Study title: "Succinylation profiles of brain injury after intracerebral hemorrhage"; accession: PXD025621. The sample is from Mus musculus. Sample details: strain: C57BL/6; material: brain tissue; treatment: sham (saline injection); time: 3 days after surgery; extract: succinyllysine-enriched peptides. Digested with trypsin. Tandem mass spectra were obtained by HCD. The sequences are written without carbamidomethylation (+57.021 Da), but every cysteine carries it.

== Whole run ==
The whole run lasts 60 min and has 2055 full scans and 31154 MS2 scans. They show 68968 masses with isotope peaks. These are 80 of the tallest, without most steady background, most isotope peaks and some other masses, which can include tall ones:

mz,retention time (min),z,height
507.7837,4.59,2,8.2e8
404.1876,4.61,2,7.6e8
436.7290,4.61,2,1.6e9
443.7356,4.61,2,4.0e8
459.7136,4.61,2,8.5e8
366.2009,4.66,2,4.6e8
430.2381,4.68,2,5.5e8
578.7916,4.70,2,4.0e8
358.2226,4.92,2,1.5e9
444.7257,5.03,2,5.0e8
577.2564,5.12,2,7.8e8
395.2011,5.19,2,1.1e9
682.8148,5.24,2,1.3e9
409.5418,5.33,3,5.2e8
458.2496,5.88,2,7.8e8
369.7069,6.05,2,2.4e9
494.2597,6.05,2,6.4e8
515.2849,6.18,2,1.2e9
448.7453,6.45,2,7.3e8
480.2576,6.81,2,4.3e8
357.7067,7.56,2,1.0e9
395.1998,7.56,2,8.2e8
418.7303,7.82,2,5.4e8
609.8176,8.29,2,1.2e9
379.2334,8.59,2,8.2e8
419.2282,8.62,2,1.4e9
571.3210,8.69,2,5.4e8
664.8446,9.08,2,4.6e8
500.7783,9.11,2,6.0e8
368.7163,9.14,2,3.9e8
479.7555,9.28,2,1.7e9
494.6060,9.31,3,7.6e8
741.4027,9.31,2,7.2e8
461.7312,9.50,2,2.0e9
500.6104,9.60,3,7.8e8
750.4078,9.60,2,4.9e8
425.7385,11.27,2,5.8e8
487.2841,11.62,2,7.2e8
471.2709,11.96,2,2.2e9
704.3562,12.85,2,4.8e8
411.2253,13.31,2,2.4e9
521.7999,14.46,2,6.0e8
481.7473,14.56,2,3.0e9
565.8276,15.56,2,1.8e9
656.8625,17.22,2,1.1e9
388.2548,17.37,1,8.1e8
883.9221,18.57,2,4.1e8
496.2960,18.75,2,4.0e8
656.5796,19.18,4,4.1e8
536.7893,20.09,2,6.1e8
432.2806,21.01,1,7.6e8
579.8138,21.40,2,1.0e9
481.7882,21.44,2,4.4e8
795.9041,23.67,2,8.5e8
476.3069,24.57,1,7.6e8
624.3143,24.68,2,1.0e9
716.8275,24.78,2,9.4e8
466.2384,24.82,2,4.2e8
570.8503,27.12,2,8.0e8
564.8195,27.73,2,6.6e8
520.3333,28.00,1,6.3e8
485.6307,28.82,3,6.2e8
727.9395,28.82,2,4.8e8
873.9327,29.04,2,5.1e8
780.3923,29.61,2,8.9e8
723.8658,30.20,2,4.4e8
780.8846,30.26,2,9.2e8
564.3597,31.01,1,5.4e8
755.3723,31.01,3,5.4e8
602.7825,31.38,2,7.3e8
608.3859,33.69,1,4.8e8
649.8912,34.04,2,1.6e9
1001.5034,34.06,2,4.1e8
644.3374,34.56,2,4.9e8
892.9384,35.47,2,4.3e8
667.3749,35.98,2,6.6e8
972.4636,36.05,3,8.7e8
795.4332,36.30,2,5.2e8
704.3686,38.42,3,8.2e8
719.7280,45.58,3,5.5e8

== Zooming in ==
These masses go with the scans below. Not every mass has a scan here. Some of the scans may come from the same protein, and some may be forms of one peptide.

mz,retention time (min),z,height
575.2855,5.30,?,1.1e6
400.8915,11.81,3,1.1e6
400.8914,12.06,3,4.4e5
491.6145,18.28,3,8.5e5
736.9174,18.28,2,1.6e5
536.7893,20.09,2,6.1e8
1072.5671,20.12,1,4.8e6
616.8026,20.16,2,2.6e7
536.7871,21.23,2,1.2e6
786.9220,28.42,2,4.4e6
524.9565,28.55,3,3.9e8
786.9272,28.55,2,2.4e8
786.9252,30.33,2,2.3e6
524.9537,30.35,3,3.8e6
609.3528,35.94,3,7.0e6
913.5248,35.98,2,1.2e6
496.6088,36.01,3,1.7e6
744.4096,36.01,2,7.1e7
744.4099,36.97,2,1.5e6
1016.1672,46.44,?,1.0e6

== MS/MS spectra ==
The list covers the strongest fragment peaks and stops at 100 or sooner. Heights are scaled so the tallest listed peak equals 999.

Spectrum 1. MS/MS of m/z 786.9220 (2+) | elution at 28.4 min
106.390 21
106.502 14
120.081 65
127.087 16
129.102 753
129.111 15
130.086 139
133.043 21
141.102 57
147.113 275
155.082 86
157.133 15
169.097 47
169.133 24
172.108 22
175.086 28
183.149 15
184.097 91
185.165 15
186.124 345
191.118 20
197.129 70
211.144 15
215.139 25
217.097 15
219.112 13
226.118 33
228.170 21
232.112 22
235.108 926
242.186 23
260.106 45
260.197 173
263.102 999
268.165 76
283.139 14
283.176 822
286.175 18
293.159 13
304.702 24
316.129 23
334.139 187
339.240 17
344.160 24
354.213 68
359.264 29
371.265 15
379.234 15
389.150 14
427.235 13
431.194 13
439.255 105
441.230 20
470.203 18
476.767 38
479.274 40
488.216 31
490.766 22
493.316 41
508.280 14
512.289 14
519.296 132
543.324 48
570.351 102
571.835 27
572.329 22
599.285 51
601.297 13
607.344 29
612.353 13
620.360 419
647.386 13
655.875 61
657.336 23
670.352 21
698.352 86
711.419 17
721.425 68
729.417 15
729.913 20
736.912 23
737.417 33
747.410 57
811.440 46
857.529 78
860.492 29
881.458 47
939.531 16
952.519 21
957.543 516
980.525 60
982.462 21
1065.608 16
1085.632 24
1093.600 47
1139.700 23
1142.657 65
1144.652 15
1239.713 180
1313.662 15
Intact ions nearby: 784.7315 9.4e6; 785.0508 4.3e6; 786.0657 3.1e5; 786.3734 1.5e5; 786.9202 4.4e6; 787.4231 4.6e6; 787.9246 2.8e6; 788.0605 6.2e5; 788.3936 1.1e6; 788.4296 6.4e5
Proposed peptide: DFAPGKPLK(+100.02)CVIK (prob. 0.90)
Source protein: Aconitate hydratase, mitochondrial (Aco2, Q99KI0)
Explained peaks: 147.113 [y1], 260.197 [y2], 359.264 [y3], 519.296 [y4], 747.410 [y5], 860.492 [y6], 957.543 [y7], 479.274 [y7²⁺], 1085.632 [y8], 543.324 [y8²⁺], 1142.657 [y9], 571.835 [y9²⁺], 1239.713 [y10], 620.360 [y10²⁺], 655.875 [y11²⁺], 729.417 [y12²⁺], 263.102 [b2], 334.139 [b3], 431.194 [b4], 488.216 [b5], 1313.662 [b11], 657.336 [b11²⁺], 129.102 [y1-H2O], 130.086 [y1-NH3], 242.186 [y2-H2O], 316.129 [b3-H2O], 470.203 [b5-H2O], 599.285 [b6-NH3], 235.108 [a2], 127.087 [int(PG-CO)], 141.102 [int(AP-CO)], 155.082 [int(PG)], 169.097 [int(AP)], 183.149 [int(PL-CO)], 186.124 [int(GK)], 191.118 [int(FA-CO)], 211.144 [int(PL)], 219.112 [int(FA)], 226.118 [int(APG)], 232.112 [int(CV-CO)], 260.106 [int(CV)], 283.176 [int(PGK)], 339.240 [int(KPL)], 354.213 [int(APGK)], 389.150 [int(K(+100.02)C)], 439.255 [int(PLK(+100.02))], 493.316 [int(PGKPL)], 601.297 [int(LK(+100.02)CV)], 698.352 [int(PLK(+100.02)CV)], 721.425 [int(PGKPLK(+100.02))], 811.440 [int(PLK(+100.02)CVI)], 120.081 [F immonium], 133.043 [C(cam) immonium], 729.913 [y12²⁺ 13C]

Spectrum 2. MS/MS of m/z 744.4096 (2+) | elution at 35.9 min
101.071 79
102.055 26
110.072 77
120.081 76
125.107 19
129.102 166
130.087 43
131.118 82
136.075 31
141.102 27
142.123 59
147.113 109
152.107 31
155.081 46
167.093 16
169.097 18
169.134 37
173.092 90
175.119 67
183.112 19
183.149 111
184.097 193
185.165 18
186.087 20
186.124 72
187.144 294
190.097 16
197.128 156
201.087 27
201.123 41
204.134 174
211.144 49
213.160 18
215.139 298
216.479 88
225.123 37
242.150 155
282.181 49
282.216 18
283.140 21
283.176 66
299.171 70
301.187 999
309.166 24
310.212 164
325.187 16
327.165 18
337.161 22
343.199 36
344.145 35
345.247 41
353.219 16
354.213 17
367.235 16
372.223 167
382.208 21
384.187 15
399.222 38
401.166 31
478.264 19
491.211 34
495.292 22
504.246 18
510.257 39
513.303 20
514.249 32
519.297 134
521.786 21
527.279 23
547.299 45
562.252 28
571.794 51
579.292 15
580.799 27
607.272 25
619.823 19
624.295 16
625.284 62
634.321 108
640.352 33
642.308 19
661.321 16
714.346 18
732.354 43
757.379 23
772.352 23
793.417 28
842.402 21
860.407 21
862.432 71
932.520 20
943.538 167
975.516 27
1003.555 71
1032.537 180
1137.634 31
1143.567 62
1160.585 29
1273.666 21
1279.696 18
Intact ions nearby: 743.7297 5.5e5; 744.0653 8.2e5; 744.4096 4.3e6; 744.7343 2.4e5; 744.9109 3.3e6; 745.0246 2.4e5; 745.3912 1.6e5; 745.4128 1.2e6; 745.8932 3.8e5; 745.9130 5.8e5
Proposed peptide: LTIQGLK(+100.02)DFAPGK (prob. 0.90)
Source protein: Aconitate hydratase, mitochondrial (Aco2, Q99KI0)
Explained peaks: 147.113 [y1], 204.134 [y2], 301.187 [y3], 372.223 [y4], 519.297 [y5], 634.321 [y6], 862.432 [y7], 975.516 [y8], 1032.537 [y9], 1160.585 [y10], 580.799 [y10²⁺], 1273.666 [y11], 215.139 [b2], 513.303 [b5], 129.102 [y1-H2O], 130.087 [y1-NH3], 186.124 [y2-H2O], 283.176 [y3-H2O], 354.213 [y4-H2O], 1143.567 [y10-NH3], 571.794 [y10-H2O²⁺], 197.128 [b2-H2O], 310.212 [b3-H2O], 495.292 [b5-H2O], 187.144 [a2], 141.102 [int(AP-CO)], 155.081 [int(PG)], 169.097 [int(AP)], 186.087 [int(QG)], 242.150 [int(IQ)], 299.171 [int(IQG)], 325.187 [int(TIQ-H2O)], 343.199 [int(TIQ)], 344.145 [int(K(+100.02)D)], 399.222 [int(GLK(+100.02))], 491.211 [int(K(+100.02)DF)], 514.249 [int(GLK(+100.02)D)], 527.279 [int(QGLK(+100.02))], 562.252 [int(K(+100.02)DFA)], 101.071 [Q immonium], 120.081 [F immonium]

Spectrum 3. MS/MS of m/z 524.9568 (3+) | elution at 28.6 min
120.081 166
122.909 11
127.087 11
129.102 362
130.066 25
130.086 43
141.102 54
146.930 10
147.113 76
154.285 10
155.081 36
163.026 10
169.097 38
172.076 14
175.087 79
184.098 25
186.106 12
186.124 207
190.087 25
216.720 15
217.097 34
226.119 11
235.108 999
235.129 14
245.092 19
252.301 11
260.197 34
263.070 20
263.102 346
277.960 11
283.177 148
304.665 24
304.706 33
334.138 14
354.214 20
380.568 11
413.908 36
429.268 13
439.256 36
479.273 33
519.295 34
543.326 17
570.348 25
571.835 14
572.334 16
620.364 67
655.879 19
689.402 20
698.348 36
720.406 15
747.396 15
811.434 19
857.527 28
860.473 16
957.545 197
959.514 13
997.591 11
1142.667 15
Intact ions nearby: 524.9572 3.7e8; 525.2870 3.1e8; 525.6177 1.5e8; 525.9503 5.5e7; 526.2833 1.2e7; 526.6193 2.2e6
The same neutral mass as scan 1, at another charge and at about the same time. The peaks in common include scan 1's y5, y7, y7²⁺, y8²⁺, y9, y9²⁺, y10²⁺ and y11²⁺.
Proposed peptide: DFAPGKPLK(+100.02)CVIK (prob. 0.85) / DFAPGK(+100.02)PLKCVIK (prob. 0.05)
Same sequence; the site is what is uncertain.
Source protein: Aconitate hydratase, mitochondrial (Aco2, Q99KI0)
Explained peaks (best match): 147.113 [y1], 260.197 [y2], 519.295 [y4], 747.396 [y5], 957.545 [y7], 479.273 [y7²⁺], 543.326 [y8²⁺], 1142.667 [y9], 571.835 [y9²⁺], 620.364 [y10²⁺], 413.908 [y10³⁺], 655.879 [y11²⁺], 263.102 [b2], 334.138 [b3], 129.102 [y1-H2O], 130.086 [y1-NH3], 245.092 [b2-H2O], 235.108 [a2], 127.087 [int(PG-CO)], 141.102 [int(AP-CO)], 155.081 [int(PG)], 169.097 [int(AP)], 186.124 [int(GK)], 226.119 [int(APG)], 283.177 [int(PGK)], 354.214 [int(APGK)], 439.256 [int(PLK(+100.02))], 811.434 [int(PLK(+100.02)CVI)], 120.081 [F immonium], 572.334 [y9²⁺ 13C]

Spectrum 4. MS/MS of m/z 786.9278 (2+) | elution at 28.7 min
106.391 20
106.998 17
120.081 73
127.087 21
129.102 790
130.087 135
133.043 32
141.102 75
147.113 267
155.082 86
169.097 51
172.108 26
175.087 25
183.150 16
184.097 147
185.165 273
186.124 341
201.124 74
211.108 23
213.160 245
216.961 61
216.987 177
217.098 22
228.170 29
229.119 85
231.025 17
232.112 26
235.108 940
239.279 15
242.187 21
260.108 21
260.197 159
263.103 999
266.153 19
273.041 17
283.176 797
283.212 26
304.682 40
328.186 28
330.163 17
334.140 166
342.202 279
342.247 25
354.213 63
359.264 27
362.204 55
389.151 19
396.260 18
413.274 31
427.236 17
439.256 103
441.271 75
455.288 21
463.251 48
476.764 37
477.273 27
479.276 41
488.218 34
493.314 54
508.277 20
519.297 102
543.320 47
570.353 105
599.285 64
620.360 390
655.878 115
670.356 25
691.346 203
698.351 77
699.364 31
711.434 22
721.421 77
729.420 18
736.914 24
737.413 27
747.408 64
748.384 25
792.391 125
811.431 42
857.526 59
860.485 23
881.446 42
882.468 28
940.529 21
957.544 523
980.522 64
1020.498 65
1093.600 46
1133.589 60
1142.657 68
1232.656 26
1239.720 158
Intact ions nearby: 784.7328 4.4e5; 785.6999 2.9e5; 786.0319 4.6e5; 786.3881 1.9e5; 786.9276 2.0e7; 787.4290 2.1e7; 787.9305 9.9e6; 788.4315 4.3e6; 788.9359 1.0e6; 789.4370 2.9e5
The same neutral mass as scan 3, in a different charge state and at about the same time. The peaks in common include that scan's y4, y5, y7, y7²⁺, y8²⁺, y9, y10²⁺ and y11²⁺.
Proposed peptide: DFAPGKPLK(+100.02)CVIK (prob. 0.99)
Source protein: Aconitate hydratase, mitochondrial (Aco2, Q99KI0)
Explained peaks: 147.113 [y1], 260.197 [y2], 359.264 [y3], 519.297 [y4], 747.408 [y5], 860.485 [y6], 957.544 [y7], 479.276 [y7²⁺], 543.320 [y8²⁺], 1142.657 [y9], 1239.720 [y10], 620.360 [y10²⁺], 655.878 [y11²⁺], 729.420 [y12²⁺], 263.103 [b2], 334.140 [b3], 488.218 [b5], 129.102 [y1-H2O], 130.087 [y1-NH3], 242.187 [y2-H2O], 599.285 [b6-NH3], 235.108 [a2], 127.087 [int(PG-CO)], 141.102 [int(AP-CO)], 155.082 [int(PG)], 169.097 [int(AP)], 185.165 [int(VI-CO)], 186.124 [int(GK)], 213.160 [int(VI)], 232.112 [int(CV-CO)], 260.108 [int(CV)], 283.176 [int(PGK)], 342.202 [int(LK(+100.02))], 354.213 [int(APGK)], 389.151 [int(K(+100.02)C)], 396.260 [int(GKPL)], 439.256 [int(PLK(+100.02))], 493.314 [int(PGKPL)], 698.351 [int(PLK(+100.02)CV)], 721.421 [int(PGKPLK(+100.02))], 120.081 [F immonium], 133.043 [C(cam) immonium]

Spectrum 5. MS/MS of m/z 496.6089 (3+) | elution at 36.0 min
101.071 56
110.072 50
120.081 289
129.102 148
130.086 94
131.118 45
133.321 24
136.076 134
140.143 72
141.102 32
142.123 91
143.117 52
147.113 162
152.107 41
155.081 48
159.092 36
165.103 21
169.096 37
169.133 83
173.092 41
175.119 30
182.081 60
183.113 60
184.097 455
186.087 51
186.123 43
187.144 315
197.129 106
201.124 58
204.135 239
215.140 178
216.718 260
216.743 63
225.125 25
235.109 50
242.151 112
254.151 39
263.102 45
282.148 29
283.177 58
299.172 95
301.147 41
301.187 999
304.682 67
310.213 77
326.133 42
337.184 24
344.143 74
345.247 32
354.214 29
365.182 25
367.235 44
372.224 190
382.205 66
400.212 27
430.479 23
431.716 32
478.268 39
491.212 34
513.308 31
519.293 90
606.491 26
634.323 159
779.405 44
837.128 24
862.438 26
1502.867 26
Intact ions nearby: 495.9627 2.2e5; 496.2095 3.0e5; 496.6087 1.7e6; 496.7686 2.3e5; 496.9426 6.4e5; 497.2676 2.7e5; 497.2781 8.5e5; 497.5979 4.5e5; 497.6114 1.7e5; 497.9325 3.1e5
The same neutral mass as scan 2, at another charge and at about the same time. Recurring here: scan 2's b5, y1, y2, y3, y4, y5, y6 and y7.
Proposed peptide: LTIQGLK(+100.02)DFAPGK (prob. 0.90)
Source protein: Aconitate hydratase, mitochondrial (Aco2, Q99KI0)
Explained peaks: 147.113 [y1], 204.135 [y2], 301.187 [y3], 372.224 [y4], 519.293 [y5], 634.323 [y6], 862.438 [y7], 431.716 [y7²⁺], 215.140 [b2], 513.308 [b5], 129.102 [y1-H2O], 130.086 [y1-NH3], 186.123 [y2-H2O], 283.177 [y3-H2O], 354.214 [y4-H2O], 197.129 [b2-H2O], 310.213 [b3-H2O], 187.144 [a2], 141.102 [int(AP-CO)], 155.081 [int(PG)], 169.096 [int(AP)], 186.087 [int(QG)], 235.109 [int(DF-CO)], 242.151 [int(IQ)], 263.102 [int(DF)], 299.172 [int(IQG)], 344.143 [int(K(+100.02)D)], 491.212 [int(K(+100.02)DF)], 101.071 [Q immonium], 120.081 [F immonium]

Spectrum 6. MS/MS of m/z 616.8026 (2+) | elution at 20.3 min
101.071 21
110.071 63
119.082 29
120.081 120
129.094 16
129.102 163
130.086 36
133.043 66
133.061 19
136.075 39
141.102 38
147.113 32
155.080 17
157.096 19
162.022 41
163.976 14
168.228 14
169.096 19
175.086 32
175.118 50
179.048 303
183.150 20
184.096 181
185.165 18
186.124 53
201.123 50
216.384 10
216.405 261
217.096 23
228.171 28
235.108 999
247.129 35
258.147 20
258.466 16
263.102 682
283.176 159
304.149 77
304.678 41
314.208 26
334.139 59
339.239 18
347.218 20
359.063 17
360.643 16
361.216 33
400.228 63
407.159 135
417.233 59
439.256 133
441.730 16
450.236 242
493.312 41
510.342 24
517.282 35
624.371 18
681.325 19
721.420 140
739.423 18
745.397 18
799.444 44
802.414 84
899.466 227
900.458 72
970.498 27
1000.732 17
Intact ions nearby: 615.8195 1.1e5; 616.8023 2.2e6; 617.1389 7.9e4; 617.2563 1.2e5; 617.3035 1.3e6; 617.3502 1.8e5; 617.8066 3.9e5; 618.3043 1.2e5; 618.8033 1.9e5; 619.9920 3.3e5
Compared with scan 1, the neutral mass is about 340.24 Da lighter. Shared peaks include that scan's b2 and b3. Moved by the same mass, divided by the ion's charge: scan 1's y8 to 745.397 (y5 here), y9 to 802.414 (y6 here), y10 to 899.466 (y7 here), y10²⁺ to 450.236 (y7²⁺ here).
Proposed peptide: DFAPGKPLK(+100.02)C (prob. 0.85) / something unlisted (prob. 0.15)
Source protein: Aconitate hydratase, mitochondrial (Aco2, Q99KI0)
Explained peaks: 179.048 [y1], 407.159 [y2], 745.397 [y5], 802.414 [y6], 899.466 [y7], 450.236 [y7²⁺], 970.498 [y8], 263.102 [b2], 334.139 [b3], 235.108 [a2], 141.102 [int(AP-CO)], 155.080 [int(PG)], 169.096 [int(AP)], 186.124 [int(GK)], 283.176 [int(PGK)], 339.239 [int(KPL)], 439.256 [int(PLK(+100.02))], 493.312 [int(PGKPL)], 721.420 [int(PGKPLK(+100.02))], 120.081 [F immonium], 133.043 [C(cam) immonium]

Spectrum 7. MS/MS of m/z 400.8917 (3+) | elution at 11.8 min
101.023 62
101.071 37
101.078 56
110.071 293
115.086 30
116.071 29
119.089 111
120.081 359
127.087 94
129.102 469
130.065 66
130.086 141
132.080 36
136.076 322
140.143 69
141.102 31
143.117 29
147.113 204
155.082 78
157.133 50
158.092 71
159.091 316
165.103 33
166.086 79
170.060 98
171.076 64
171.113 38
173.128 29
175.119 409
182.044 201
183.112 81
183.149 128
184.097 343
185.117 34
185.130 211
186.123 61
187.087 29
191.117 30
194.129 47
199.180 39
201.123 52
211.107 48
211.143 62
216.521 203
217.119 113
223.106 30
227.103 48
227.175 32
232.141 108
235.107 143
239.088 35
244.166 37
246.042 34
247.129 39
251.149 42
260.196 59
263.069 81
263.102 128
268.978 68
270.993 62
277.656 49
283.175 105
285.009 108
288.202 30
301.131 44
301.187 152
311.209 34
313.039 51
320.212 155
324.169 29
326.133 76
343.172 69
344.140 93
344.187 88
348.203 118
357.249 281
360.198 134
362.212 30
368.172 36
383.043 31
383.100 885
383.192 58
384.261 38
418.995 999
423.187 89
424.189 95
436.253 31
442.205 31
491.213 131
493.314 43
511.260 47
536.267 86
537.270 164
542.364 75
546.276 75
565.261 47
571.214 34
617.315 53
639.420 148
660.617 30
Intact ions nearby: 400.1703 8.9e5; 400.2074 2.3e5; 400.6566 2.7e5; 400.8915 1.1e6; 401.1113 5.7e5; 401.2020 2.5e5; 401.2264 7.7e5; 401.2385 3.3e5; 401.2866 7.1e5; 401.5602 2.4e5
Proposed peptide: K(+100.02)DFAPGKPLK (prob. 0.75) / something unlisted (prob. 0.25)
Source protein: Aconitate hydratase, mitochondrial (Aco2, Q99KI0), if the peptide is right
Explained peaks: 147.113 [y1], 260.196 [y2], 357.249 [y3], 542.364 [y5], 639.420 [y6], 320.212 [y6²⁺], 491.213 [b3], 129.102 [y1-H2O], 130.086 [y1-NH3], 326.133 [b2-H2O], 201.123 [a1], 120.081 [F immonium]

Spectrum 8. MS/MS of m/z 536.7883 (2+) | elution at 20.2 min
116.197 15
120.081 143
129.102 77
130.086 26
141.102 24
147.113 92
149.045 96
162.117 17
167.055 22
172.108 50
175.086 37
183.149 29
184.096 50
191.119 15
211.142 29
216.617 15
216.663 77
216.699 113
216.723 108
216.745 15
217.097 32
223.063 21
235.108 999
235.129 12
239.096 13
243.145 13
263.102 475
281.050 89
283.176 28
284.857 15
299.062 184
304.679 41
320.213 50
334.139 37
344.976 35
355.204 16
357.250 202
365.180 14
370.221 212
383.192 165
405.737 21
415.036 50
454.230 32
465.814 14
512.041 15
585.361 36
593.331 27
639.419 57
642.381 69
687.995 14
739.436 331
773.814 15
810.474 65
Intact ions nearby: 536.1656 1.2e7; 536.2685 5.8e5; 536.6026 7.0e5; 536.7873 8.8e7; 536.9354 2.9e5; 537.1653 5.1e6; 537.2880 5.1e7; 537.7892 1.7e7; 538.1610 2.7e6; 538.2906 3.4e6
Against scan 6, the neutral mass is about 160.03 Da lighter. The peaks in common include that scan's b2 and b3. Moved by the same mass, divided by the ion's charge: scan 6's y5 to 585.361 (y4 here), y6 to 642.381 (y5 here), y7 to 739.436 (y6 here), y7²⁺ to 370.221 (y6²⁺ here), y8 to 810.474 (y7 here).
Proposed peptide: DFAPGK(+100.02)PLK (prob. 0.99)
Source protein: Aconitate hydratase, mitochondrial (Aco2, Q99KI0)
Explained peaks: 147.113 [y1], 357.250 [y3], 585.361 [y4], 642.381 [y5], 739.436 [y6], 370.221 [y6²⁺], 810.474 [y7], 405.737 [y7²⁺], 263.102 [b2], 334.139 [b3], 129.102 [y1-H2O], 130.086 [y1-NH3], 235.108 [a2], 183.149 [int(PL-CO)], 211.142 [int(PL)], 383.192 [int(PGK(+100.02))], 454.230 [int(APGK(+100.02))], 593.331 [int(PGK(+100.02)PL)], 120.081 [F immonium]

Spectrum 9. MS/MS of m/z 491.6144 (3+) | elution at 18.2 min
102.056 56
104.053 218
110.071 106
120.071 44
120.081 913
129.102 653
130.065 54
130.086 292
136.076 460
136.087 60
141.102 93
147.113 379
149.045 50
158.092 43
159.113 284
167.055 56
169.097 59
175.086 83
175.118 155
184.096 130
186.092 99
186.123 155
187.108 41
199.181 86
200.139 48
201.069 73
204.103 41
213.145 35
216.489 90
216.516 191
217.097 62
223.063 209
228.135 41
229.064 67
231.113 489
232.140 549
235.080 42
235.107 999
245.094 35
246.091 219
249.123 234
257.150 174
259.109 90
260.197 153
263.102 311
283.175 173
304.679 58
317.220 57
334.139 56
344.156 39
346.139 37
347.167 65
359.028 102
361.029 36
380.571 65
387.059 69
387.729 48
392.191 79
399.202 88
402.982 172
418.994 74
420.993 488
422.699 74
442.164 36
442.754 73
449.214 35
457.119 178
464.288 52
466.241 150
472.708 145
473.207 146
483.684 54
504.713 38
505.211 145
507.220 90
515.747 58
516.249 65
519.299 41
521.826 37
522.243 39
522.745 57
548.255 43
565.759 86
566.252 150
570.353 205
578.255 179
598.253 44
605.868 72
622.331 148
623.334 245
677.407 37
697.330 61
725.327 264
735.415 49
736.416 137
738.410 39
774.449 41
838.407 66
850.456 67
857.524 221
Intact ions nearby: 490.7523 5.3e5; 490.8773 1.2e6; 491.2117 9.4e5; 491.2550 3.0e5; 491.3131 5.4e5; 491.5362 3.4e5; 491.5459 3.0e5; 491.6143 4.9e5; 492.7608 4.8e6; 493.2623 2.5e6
Against scan 1, the neutral mass is about 100.01 Da lighter. Shared peaks include that scan's b2, b3, y1, y2 and y4. Moved by the same mass, divided by the ion's charge: that scan's y7 to 857.524, y9²⁺ to 521.826, y10²⁺ to 570.353, y11²⁺ to 605.868.
Proposed peptide: DFAPGKPLKCVIK (prob. 0.90)
Source protein: Aconitate hydratase, mitochondrial (Aco2, Q99KI0)
Explained peaks: 147.113 [y1], 260.197 [y2], 519.299 [y4], 857.524 [y7], 521.826 [y9²⁺], 570.353 [y10²⁺], 380.571 [y10³⁺], 605.868 [y11²⁺], 263.102 [b2], 334.139 [b3], 129.102 [y1-H2O], 130.086 [y1-NH3], 245.094 [b2-H2O], 235.107 [a2], 283.175 [int(PGK)], 120.081 [F immonium]

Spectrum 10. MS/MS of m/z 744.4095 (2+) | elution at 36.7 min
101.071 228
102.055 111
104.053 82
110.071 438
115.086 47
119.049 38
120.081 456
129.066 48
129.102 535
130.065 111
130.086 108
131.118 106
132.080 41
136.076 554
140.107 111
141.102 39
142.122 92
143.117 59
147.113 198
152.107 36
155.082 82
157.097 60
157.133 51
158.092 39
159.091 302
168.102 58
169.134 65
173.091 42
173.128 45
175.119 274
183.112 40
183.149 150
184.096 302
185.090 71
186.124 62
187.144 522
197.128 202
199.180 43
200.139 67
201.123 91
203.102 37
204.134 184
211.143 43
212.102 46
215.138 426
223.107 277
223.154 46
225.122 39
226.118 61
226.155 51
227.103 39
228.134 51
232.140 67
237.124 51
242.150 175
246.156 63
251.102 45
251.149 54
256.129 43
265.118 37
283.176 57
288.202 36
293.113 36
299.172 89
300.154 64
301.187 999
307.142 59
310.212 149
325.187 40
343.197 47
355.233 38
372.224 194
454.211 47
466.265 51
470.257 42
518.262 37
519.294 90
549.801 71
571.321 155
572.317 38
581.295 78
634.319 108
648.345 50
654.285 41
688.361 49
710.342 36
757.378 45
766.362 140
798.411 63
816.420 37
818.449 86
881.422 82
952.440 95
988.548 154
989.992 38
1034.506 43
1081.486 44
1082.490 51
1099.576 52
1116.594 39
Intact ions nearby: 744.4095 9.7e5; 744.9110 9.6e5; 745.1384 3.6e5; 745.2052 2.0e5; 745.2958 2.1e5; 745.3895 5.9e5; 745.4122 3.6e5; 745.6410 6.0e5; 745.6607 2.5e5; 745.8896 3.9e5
The same precursor as scan 2. The peaks in common include scan 2's b2, y1, y2, y3, y4, y5 and y6.
Proposed peptide: LTIQGLK(+100.02)DFAPGK (prob. 0.90)
Source protein: Aconitate hydratase, mitochondrial (Aco2, Q99KI0)
Explained peaks: 147.113 [y1], 204.134 [y2], 301.187 [y3], 372.224 [y4], 519.294 [y5], 634.319 [y6], 215.138 [b2], 1116.594 [b9], 129.102 [y1-H2O], 130.086 [y1-NH3], 186.124 [y2-H2O], 283.176 [y3-H2O], 197.128 [b2-H2O], 310.212 [b3-H2O], 187.144 [a2], 226.118 [int(APG)], 299.172 [int(IQG)], 325.187 [int(TIQ-H2O)], 343.197 [int(TIQ)], 101.071 [Q immonium], 120.081 [F immonium]

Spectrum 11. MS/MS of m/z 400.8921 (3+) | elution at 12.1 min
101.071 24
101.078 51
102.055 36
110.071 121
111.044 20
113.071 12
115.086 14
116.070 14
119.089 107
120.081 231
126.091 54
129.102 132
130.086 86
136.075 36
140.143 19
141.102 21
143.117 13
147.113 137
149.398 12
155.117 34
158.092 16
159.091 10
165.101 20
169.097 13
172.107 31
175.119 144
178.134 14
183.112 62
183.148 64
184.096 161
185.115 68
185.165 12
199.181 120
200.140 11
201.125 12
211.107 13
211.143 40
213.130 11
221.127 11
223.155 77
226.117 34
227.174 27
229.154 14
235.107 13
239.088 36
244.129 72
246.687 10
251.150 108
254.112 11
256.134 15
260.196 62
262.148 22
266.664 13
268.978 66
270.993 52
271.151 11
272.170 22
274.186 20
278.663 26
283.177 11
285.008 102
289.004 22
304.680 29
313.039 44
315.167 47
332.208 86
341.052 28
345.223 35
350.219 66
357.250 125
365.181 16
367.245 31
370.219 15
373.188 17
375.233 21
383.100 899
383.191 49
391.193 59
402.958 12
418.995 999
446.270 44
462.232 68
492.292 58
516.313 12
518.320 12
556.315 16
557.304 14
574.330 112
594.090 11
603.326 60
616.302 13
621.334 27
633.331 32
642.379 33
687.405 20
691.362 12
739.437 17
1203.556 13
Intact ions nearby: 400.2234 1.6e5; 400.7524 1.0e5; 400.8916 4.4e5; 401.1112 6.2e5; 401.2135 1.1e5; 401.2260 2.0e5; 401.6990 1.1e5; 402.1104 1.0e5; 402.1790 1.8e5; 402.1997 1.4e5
Against scan 8, the neutral mass is about 128.09 Da heavier. The peaks in common include scan 8's y1, y3, y5, y6 and y6²⁺. Moved by the same mass: scan 8's b2 to 391.193 (b3 here), b3 to 462.232 (b4 here).
Proposed peptide: KDFAPGK(+100.02)PLK (prob. 0.90)
Source protein: Aconitate hydratase, mitochondrial (Aco2, Q99KI0)
Explained peaks: 147.113 [y1], 260.196 [y2], 357.250 [y3], 642.379 [y5], 739.437 [y6], 370.219 [y6²⁺], 244.129 [b2], 391.193 [b3], 462.232 [b4], 616.302 [b6], 129.102 [y1-H2O], 130.086 [y1-NH3], 226.117 [b2-H2O], 373.188 [b3-H2O], 120.081 [F immonium]

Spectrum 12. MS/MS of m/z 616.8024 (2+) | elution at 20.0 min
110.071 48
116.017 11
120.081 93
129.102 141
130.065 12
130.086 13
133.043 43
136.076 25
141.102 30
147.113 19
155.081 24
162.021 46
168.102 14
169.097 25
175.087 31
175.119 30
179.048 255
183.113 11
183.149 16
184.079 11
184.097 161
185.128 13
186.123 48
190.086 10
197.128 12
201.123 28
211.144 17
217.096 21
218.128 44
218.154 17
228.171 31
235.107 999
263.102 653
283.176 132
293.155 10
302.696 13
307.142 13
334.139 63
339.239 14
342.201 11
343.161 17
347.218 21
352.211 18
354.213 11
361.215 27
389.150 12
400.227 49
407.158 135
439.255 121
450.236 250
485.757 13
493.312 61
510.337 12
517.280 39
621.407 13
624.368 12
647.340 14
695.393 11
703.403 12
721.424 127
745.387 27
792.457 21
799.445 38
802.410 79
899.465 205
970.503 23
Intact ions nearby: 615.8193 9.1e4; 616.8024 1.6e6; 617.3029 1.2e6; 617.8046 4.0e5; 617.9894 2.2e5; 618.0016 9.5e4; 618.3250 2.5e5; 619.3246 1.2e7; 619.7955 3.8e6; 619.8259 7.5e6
The same precursor as scan 6 and at about the same time. Shared peaks include scan 6's b3, y1, y2, y5, y6, y7, y7²⁺ and y8.
Proposed peptide: DFAPGKPLK(+100.02)C (prob. 0.70) / DFAPGK(+100.02)PLKC (prob. 0.20)
Same sequence; the site is what is uncertain.
Source protein: Aconitate hydratase, mitochondrial (Aco2, Q99KI0)
Explained peaks (best match): 179.048 [y1], 407.158 [y2], 745.387 [y5], 802.410 [y6], 899.465 [y7], 450.236 [y7²⁺], 970.503 [y8], 485.757 [y8²⁺], 263.102 [b2], 334.139 [b3], 389.150 [y2-H2O], 235.107 [a2], 141.102 [int(AP-CO)], 155.081 [int(PG)], 169.097 [int(AP)], 183.149 [int(PL-CO)], 186.123 [int(GK)], 211.144 [int(PL)], 283.176 [int(PGK)], 339.239 [int(KPL)], 342.201 [int(LK(+100.02))], 354.213 [int(APGK)], 439.255 [int(PLK(+100.02))], 493.312 [int(PGKPL)], 721.424 [int(PGKPLK(+100.02))], 120.081 [F immonium], 133.043 [C(cam) immonium]

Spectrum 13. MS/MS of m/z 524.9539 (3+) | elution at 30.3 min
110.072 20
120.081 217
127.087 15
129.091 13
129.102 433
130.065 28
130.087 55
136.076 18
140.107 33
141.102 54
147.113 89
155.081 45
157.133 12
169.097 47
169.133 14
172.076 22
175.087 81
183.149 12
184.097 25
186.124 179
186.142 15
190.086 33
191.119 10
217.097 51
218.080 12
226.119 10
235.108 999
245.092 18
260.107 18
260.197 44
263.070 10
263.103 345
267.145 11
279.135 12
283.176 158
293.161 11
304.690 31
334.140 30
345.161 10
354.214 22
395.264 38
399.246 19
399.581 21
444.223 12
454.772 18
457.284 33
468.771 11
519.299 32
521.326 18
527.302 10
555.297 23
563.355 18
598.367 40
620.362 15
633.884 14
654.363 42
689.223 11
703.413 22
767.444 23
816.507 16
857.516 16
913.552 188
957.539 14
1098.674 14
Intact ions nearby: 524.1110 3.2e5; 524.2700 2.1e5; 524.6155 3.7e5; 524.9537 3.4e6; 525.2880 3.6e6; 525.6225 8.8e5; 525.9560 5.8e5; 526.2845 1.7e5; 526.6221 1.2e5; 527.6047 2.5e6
The same neutral mass as scan 4, at another charge, but 2 min later. Shared peaks include that scan's b2, b3, y1, y2, y4, y7 and y10²⁺.
Proposed peptide: DFAPGKPLK(+100.02)CVIK (prob. 0.90) / DFAPGK(+100.02)PLKCVIK (prob. 0.10)
Same sequence; the site is what is uncertain.
Source protein: Aconitate hydratase, mitochondrial (Aco2, Q99KI0)
Explained peaks (best match): 147.113 [y1], 260.197 [y2], 519.299 [y4], 957.539 [y7], 620.362 [y10²⁺], 263.103 [b2], 334.140 [b3], 129.102 [y1-H2O], 130.087 [y1-NH3], 245.092 [b2-H2O], 235.108 [a2], 127.087 [int(PG-CO)], 141.102 [int(AP-CO)], 155.081 [int(PG)], 169.097 [int(AP)], 186.124 [int(GK)], 226.119 [int(APG)], 260.107 [int(CV)], 283.176 [int(PGK)], 354.214 [int(APGK)], 120.081 [F immonium]

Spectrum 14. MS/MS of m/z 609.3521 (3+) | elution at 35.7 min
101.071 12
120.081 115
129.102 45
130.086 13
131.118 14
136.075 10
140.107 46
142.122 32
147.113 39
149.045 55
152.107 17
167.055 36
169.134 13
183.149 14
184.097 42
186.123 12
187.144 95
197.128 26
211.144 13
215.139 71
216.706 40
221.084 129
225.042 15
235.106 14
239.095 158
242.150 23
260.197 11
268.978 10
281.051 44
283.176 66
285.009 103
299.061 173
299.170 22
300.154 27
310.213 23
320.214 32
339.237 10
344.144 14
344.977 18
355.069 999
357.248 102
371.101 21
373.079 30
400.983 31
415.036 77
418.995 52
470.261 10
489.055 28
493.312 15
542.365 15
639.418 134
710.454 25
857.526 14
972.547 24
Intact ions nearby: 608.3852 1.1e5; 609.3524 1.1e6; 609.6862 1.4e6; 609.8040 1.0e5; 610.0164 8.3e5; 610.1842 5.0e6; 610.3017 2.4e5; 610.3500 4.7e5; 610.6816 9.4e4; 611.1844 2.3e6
Compared with scan 5, this peptide measures about 338.23 Da heavier. Recurring here: scan 5's b2 and y1. Shifted by that mass: scan 5's y2 to 542.365 (y5 here), y3 to 639.418 (y6 here), y4 to 710.454 (y7 here), y5 to 857.526 (y8 here), y6 to 972.547 (y9 here).
Proposed peptide: LTIQGLK(+100.02)DFAPGKPLK (prob. 0.99)
Source protein: Aconitate hydratase, mitochondrial (Aco2, Q99KI0)
Explained peaks: 147.113 [y1], 260.197 [y2], 357.248 [y3], 542.365 [y5], 639.418 [y6], 320.214 [y6²⁺], 710.454 [y7], 857.526 [y8], 972.547 [y9], 215.139 [b2], 129.102 [y1-H2O], 130.086 [y1-NH3], 339.237 [y3-H2O], 197.128 [b2-H2O], 310.213 [b3-H2O], 187.144 [a2], 283.176 [int(PGK)], 299.170 [int(IQG)], 493.312 [int(PGKPL)], 101.071 [Q immonium], 120.081 [F immonium]

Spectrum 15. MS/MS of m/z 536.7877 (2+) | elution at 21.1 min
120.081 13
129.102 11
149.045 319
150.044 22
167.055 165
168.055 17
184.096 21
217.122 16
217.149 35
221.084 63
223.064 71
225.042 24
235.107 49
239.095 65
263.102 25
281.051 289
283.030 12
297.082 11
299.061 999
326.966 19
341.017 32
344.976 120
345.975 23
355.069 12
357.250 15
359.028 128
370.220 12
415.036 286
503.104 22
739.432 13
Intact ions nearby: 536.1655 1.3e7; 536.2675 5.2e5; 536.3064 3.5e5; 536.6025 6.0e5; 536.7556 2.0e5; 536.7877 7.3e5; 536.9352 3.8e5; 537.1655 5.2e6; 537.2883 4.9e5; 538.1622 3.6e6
Proposed peptide: DFAPGK(+100.02)PLK (prob. 0.40) / something unlisted (prob. 0.60)
Source protein: Aconitate hydratase, mitochondrial (Aco2, Q99KI0), if the peptide is right
Explained peaks: 357.250 [y3], 739.432 [y6], 370.220 [y6²⁺], 263.102 [b2], 129.102 [y1-H2O], 235.107 [a2], 120.081 [F immonium]

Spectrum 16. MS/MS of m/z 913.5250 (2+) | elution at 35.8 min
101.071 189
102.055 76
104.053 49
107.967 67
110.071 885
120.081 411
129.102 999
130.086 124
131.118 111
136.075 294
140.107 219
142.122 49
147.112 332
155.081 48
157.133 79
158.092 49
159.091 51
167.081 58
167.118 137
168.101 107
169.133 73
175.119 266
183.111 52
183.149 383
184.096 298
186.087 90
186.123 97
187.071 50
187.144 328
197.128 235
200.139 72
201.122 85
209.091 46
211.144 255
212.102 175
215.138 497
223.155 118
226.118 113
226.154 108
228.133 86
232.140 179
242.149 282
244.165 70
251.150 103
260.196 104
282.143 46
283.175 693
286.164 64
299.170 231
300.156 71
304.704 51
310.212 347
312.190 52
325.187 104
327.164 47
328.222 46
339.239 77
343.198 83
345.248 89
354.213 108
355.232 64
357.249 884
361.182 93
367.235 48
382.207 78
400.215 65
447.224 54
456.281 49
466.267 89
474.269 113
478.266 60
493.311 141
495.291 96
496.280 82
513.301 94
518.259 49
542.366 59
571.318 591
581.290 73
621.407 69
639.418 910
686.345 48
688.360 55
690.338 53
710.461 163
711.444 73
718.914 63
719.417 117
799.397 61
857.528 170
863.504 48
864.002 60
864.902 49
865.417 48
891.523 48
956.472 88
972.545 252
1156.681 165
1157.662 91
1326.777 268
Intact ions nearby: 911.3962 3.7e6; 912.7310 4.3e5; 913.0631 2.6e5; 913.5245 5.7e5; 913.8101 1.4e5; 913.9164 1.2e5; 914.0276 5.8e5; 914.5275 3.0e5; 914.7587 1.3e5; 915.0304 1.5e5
Same neutral mass as scan 14, at another charge and at about the same time. The peaks in common include that scan's y1, y2, y3, y5, y6, y7, y8 and y9.
Proposed peptide: LTIQGLK(+100.02)DFAPGKPLK (prob. 0.99)
Source protein: Aconitate hydratase, mitochondrial (Aco2, Q99KI0)
Explained peaks: 147.112 [y1], 260.196 [y2], 357.249 [y3], 542.366 [y5], 639.418 [y6], 710.461 [y7], 857.528 [y8], 972.545 [y9], 215.138 [b2], 328.222 [b3], 456.281 [b4], 513.301 [b5], 129.102 [y1-H2O], 130.086 [y1-NH3], 339.239 [y3-H2O], 478.266 [y9-NH3²⁺], 197.128 [b2-H2O], 310.212 [b3-H2O], 495.291 [b5-H2O], 496.280 [b5-NH3], 187.144 [a2], 226.118 [int(APG)], 283.175 [int(PGK)], 299.170 [int(IQG)], 325.187 [int(TIQ-H2O)], 343.198 [int(TIQ)], 354.213 [int(APGK)], 493.311 [int(PGKPL)], 101.071 [Q immonium], 120.081 [F immonium]

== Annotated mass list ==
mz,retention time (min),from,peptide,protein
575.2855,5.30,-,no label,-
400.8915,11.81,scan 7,K(+100.02)DFAPGKPLK (uncertain),"Aco2, if the peptide is right"
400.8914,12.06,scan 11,KDFAPGK(+100.02)PLK,Aco2
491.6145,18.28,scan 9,DFAPGKPLKCVIK,Aco2
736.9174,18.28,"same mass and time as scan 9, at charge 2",DFAPGKPLKCVIK,Aco2
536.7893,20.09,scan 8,DFAPGK(+100.02)PLK,Aco2
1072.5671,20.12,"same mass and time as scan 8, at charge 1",DFAPGK(+100.02)PLK,Aco2
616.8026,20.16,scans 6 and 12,DFAPGKPLK(+100.02)C,Aco2
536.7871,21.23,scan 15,DFAPGK(+100.02)PLK (only a guess),"Aco2, if the peptide is right"
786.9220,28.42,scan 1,DFAPGKPLK(+100.02)CVIK,Aco2
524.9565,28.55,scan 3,DFAPGKPLK(+100.02)CVIK (site uncertain),Aco2
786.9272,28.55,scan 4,DFAPGKPLK(+100.02)CVIK,Aco2
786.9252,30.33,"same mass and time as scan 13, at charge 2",DFAPGKPLK(+100.02)CVIK (site uncertain),Aco2
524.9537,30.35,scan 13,DFAPGKPLK(+100.02)CVIK (site uncertain),Aco2
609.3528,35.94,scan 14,LTIQGLK(+100.02)DFAPGKPLK,Aco2
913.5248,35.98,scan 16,LTIQGLK(+100.02)DFAPGKPLK,Aco2
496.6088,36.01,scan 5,LTIQGLK(+100.02)DFAPGK,Aco2
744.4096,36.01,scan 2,LTIQGLK(+100.02)DFAPGK,Aco2
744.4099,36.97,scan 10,LTIQGLK(+100.02)DFAPGK,Aco2
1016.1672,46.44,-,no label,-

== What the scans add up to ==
- Scans 1, 2, 3, 4, 5, 6, 8, 9, 10, 11, 12, 13, 14 and 16: 6 peptides of Aconitate hydratase, mitochondrial (Aco2, Q99KI0). These scans cover residues 724-743 of its 780 residues. Scans 7 and 15 may belong here too.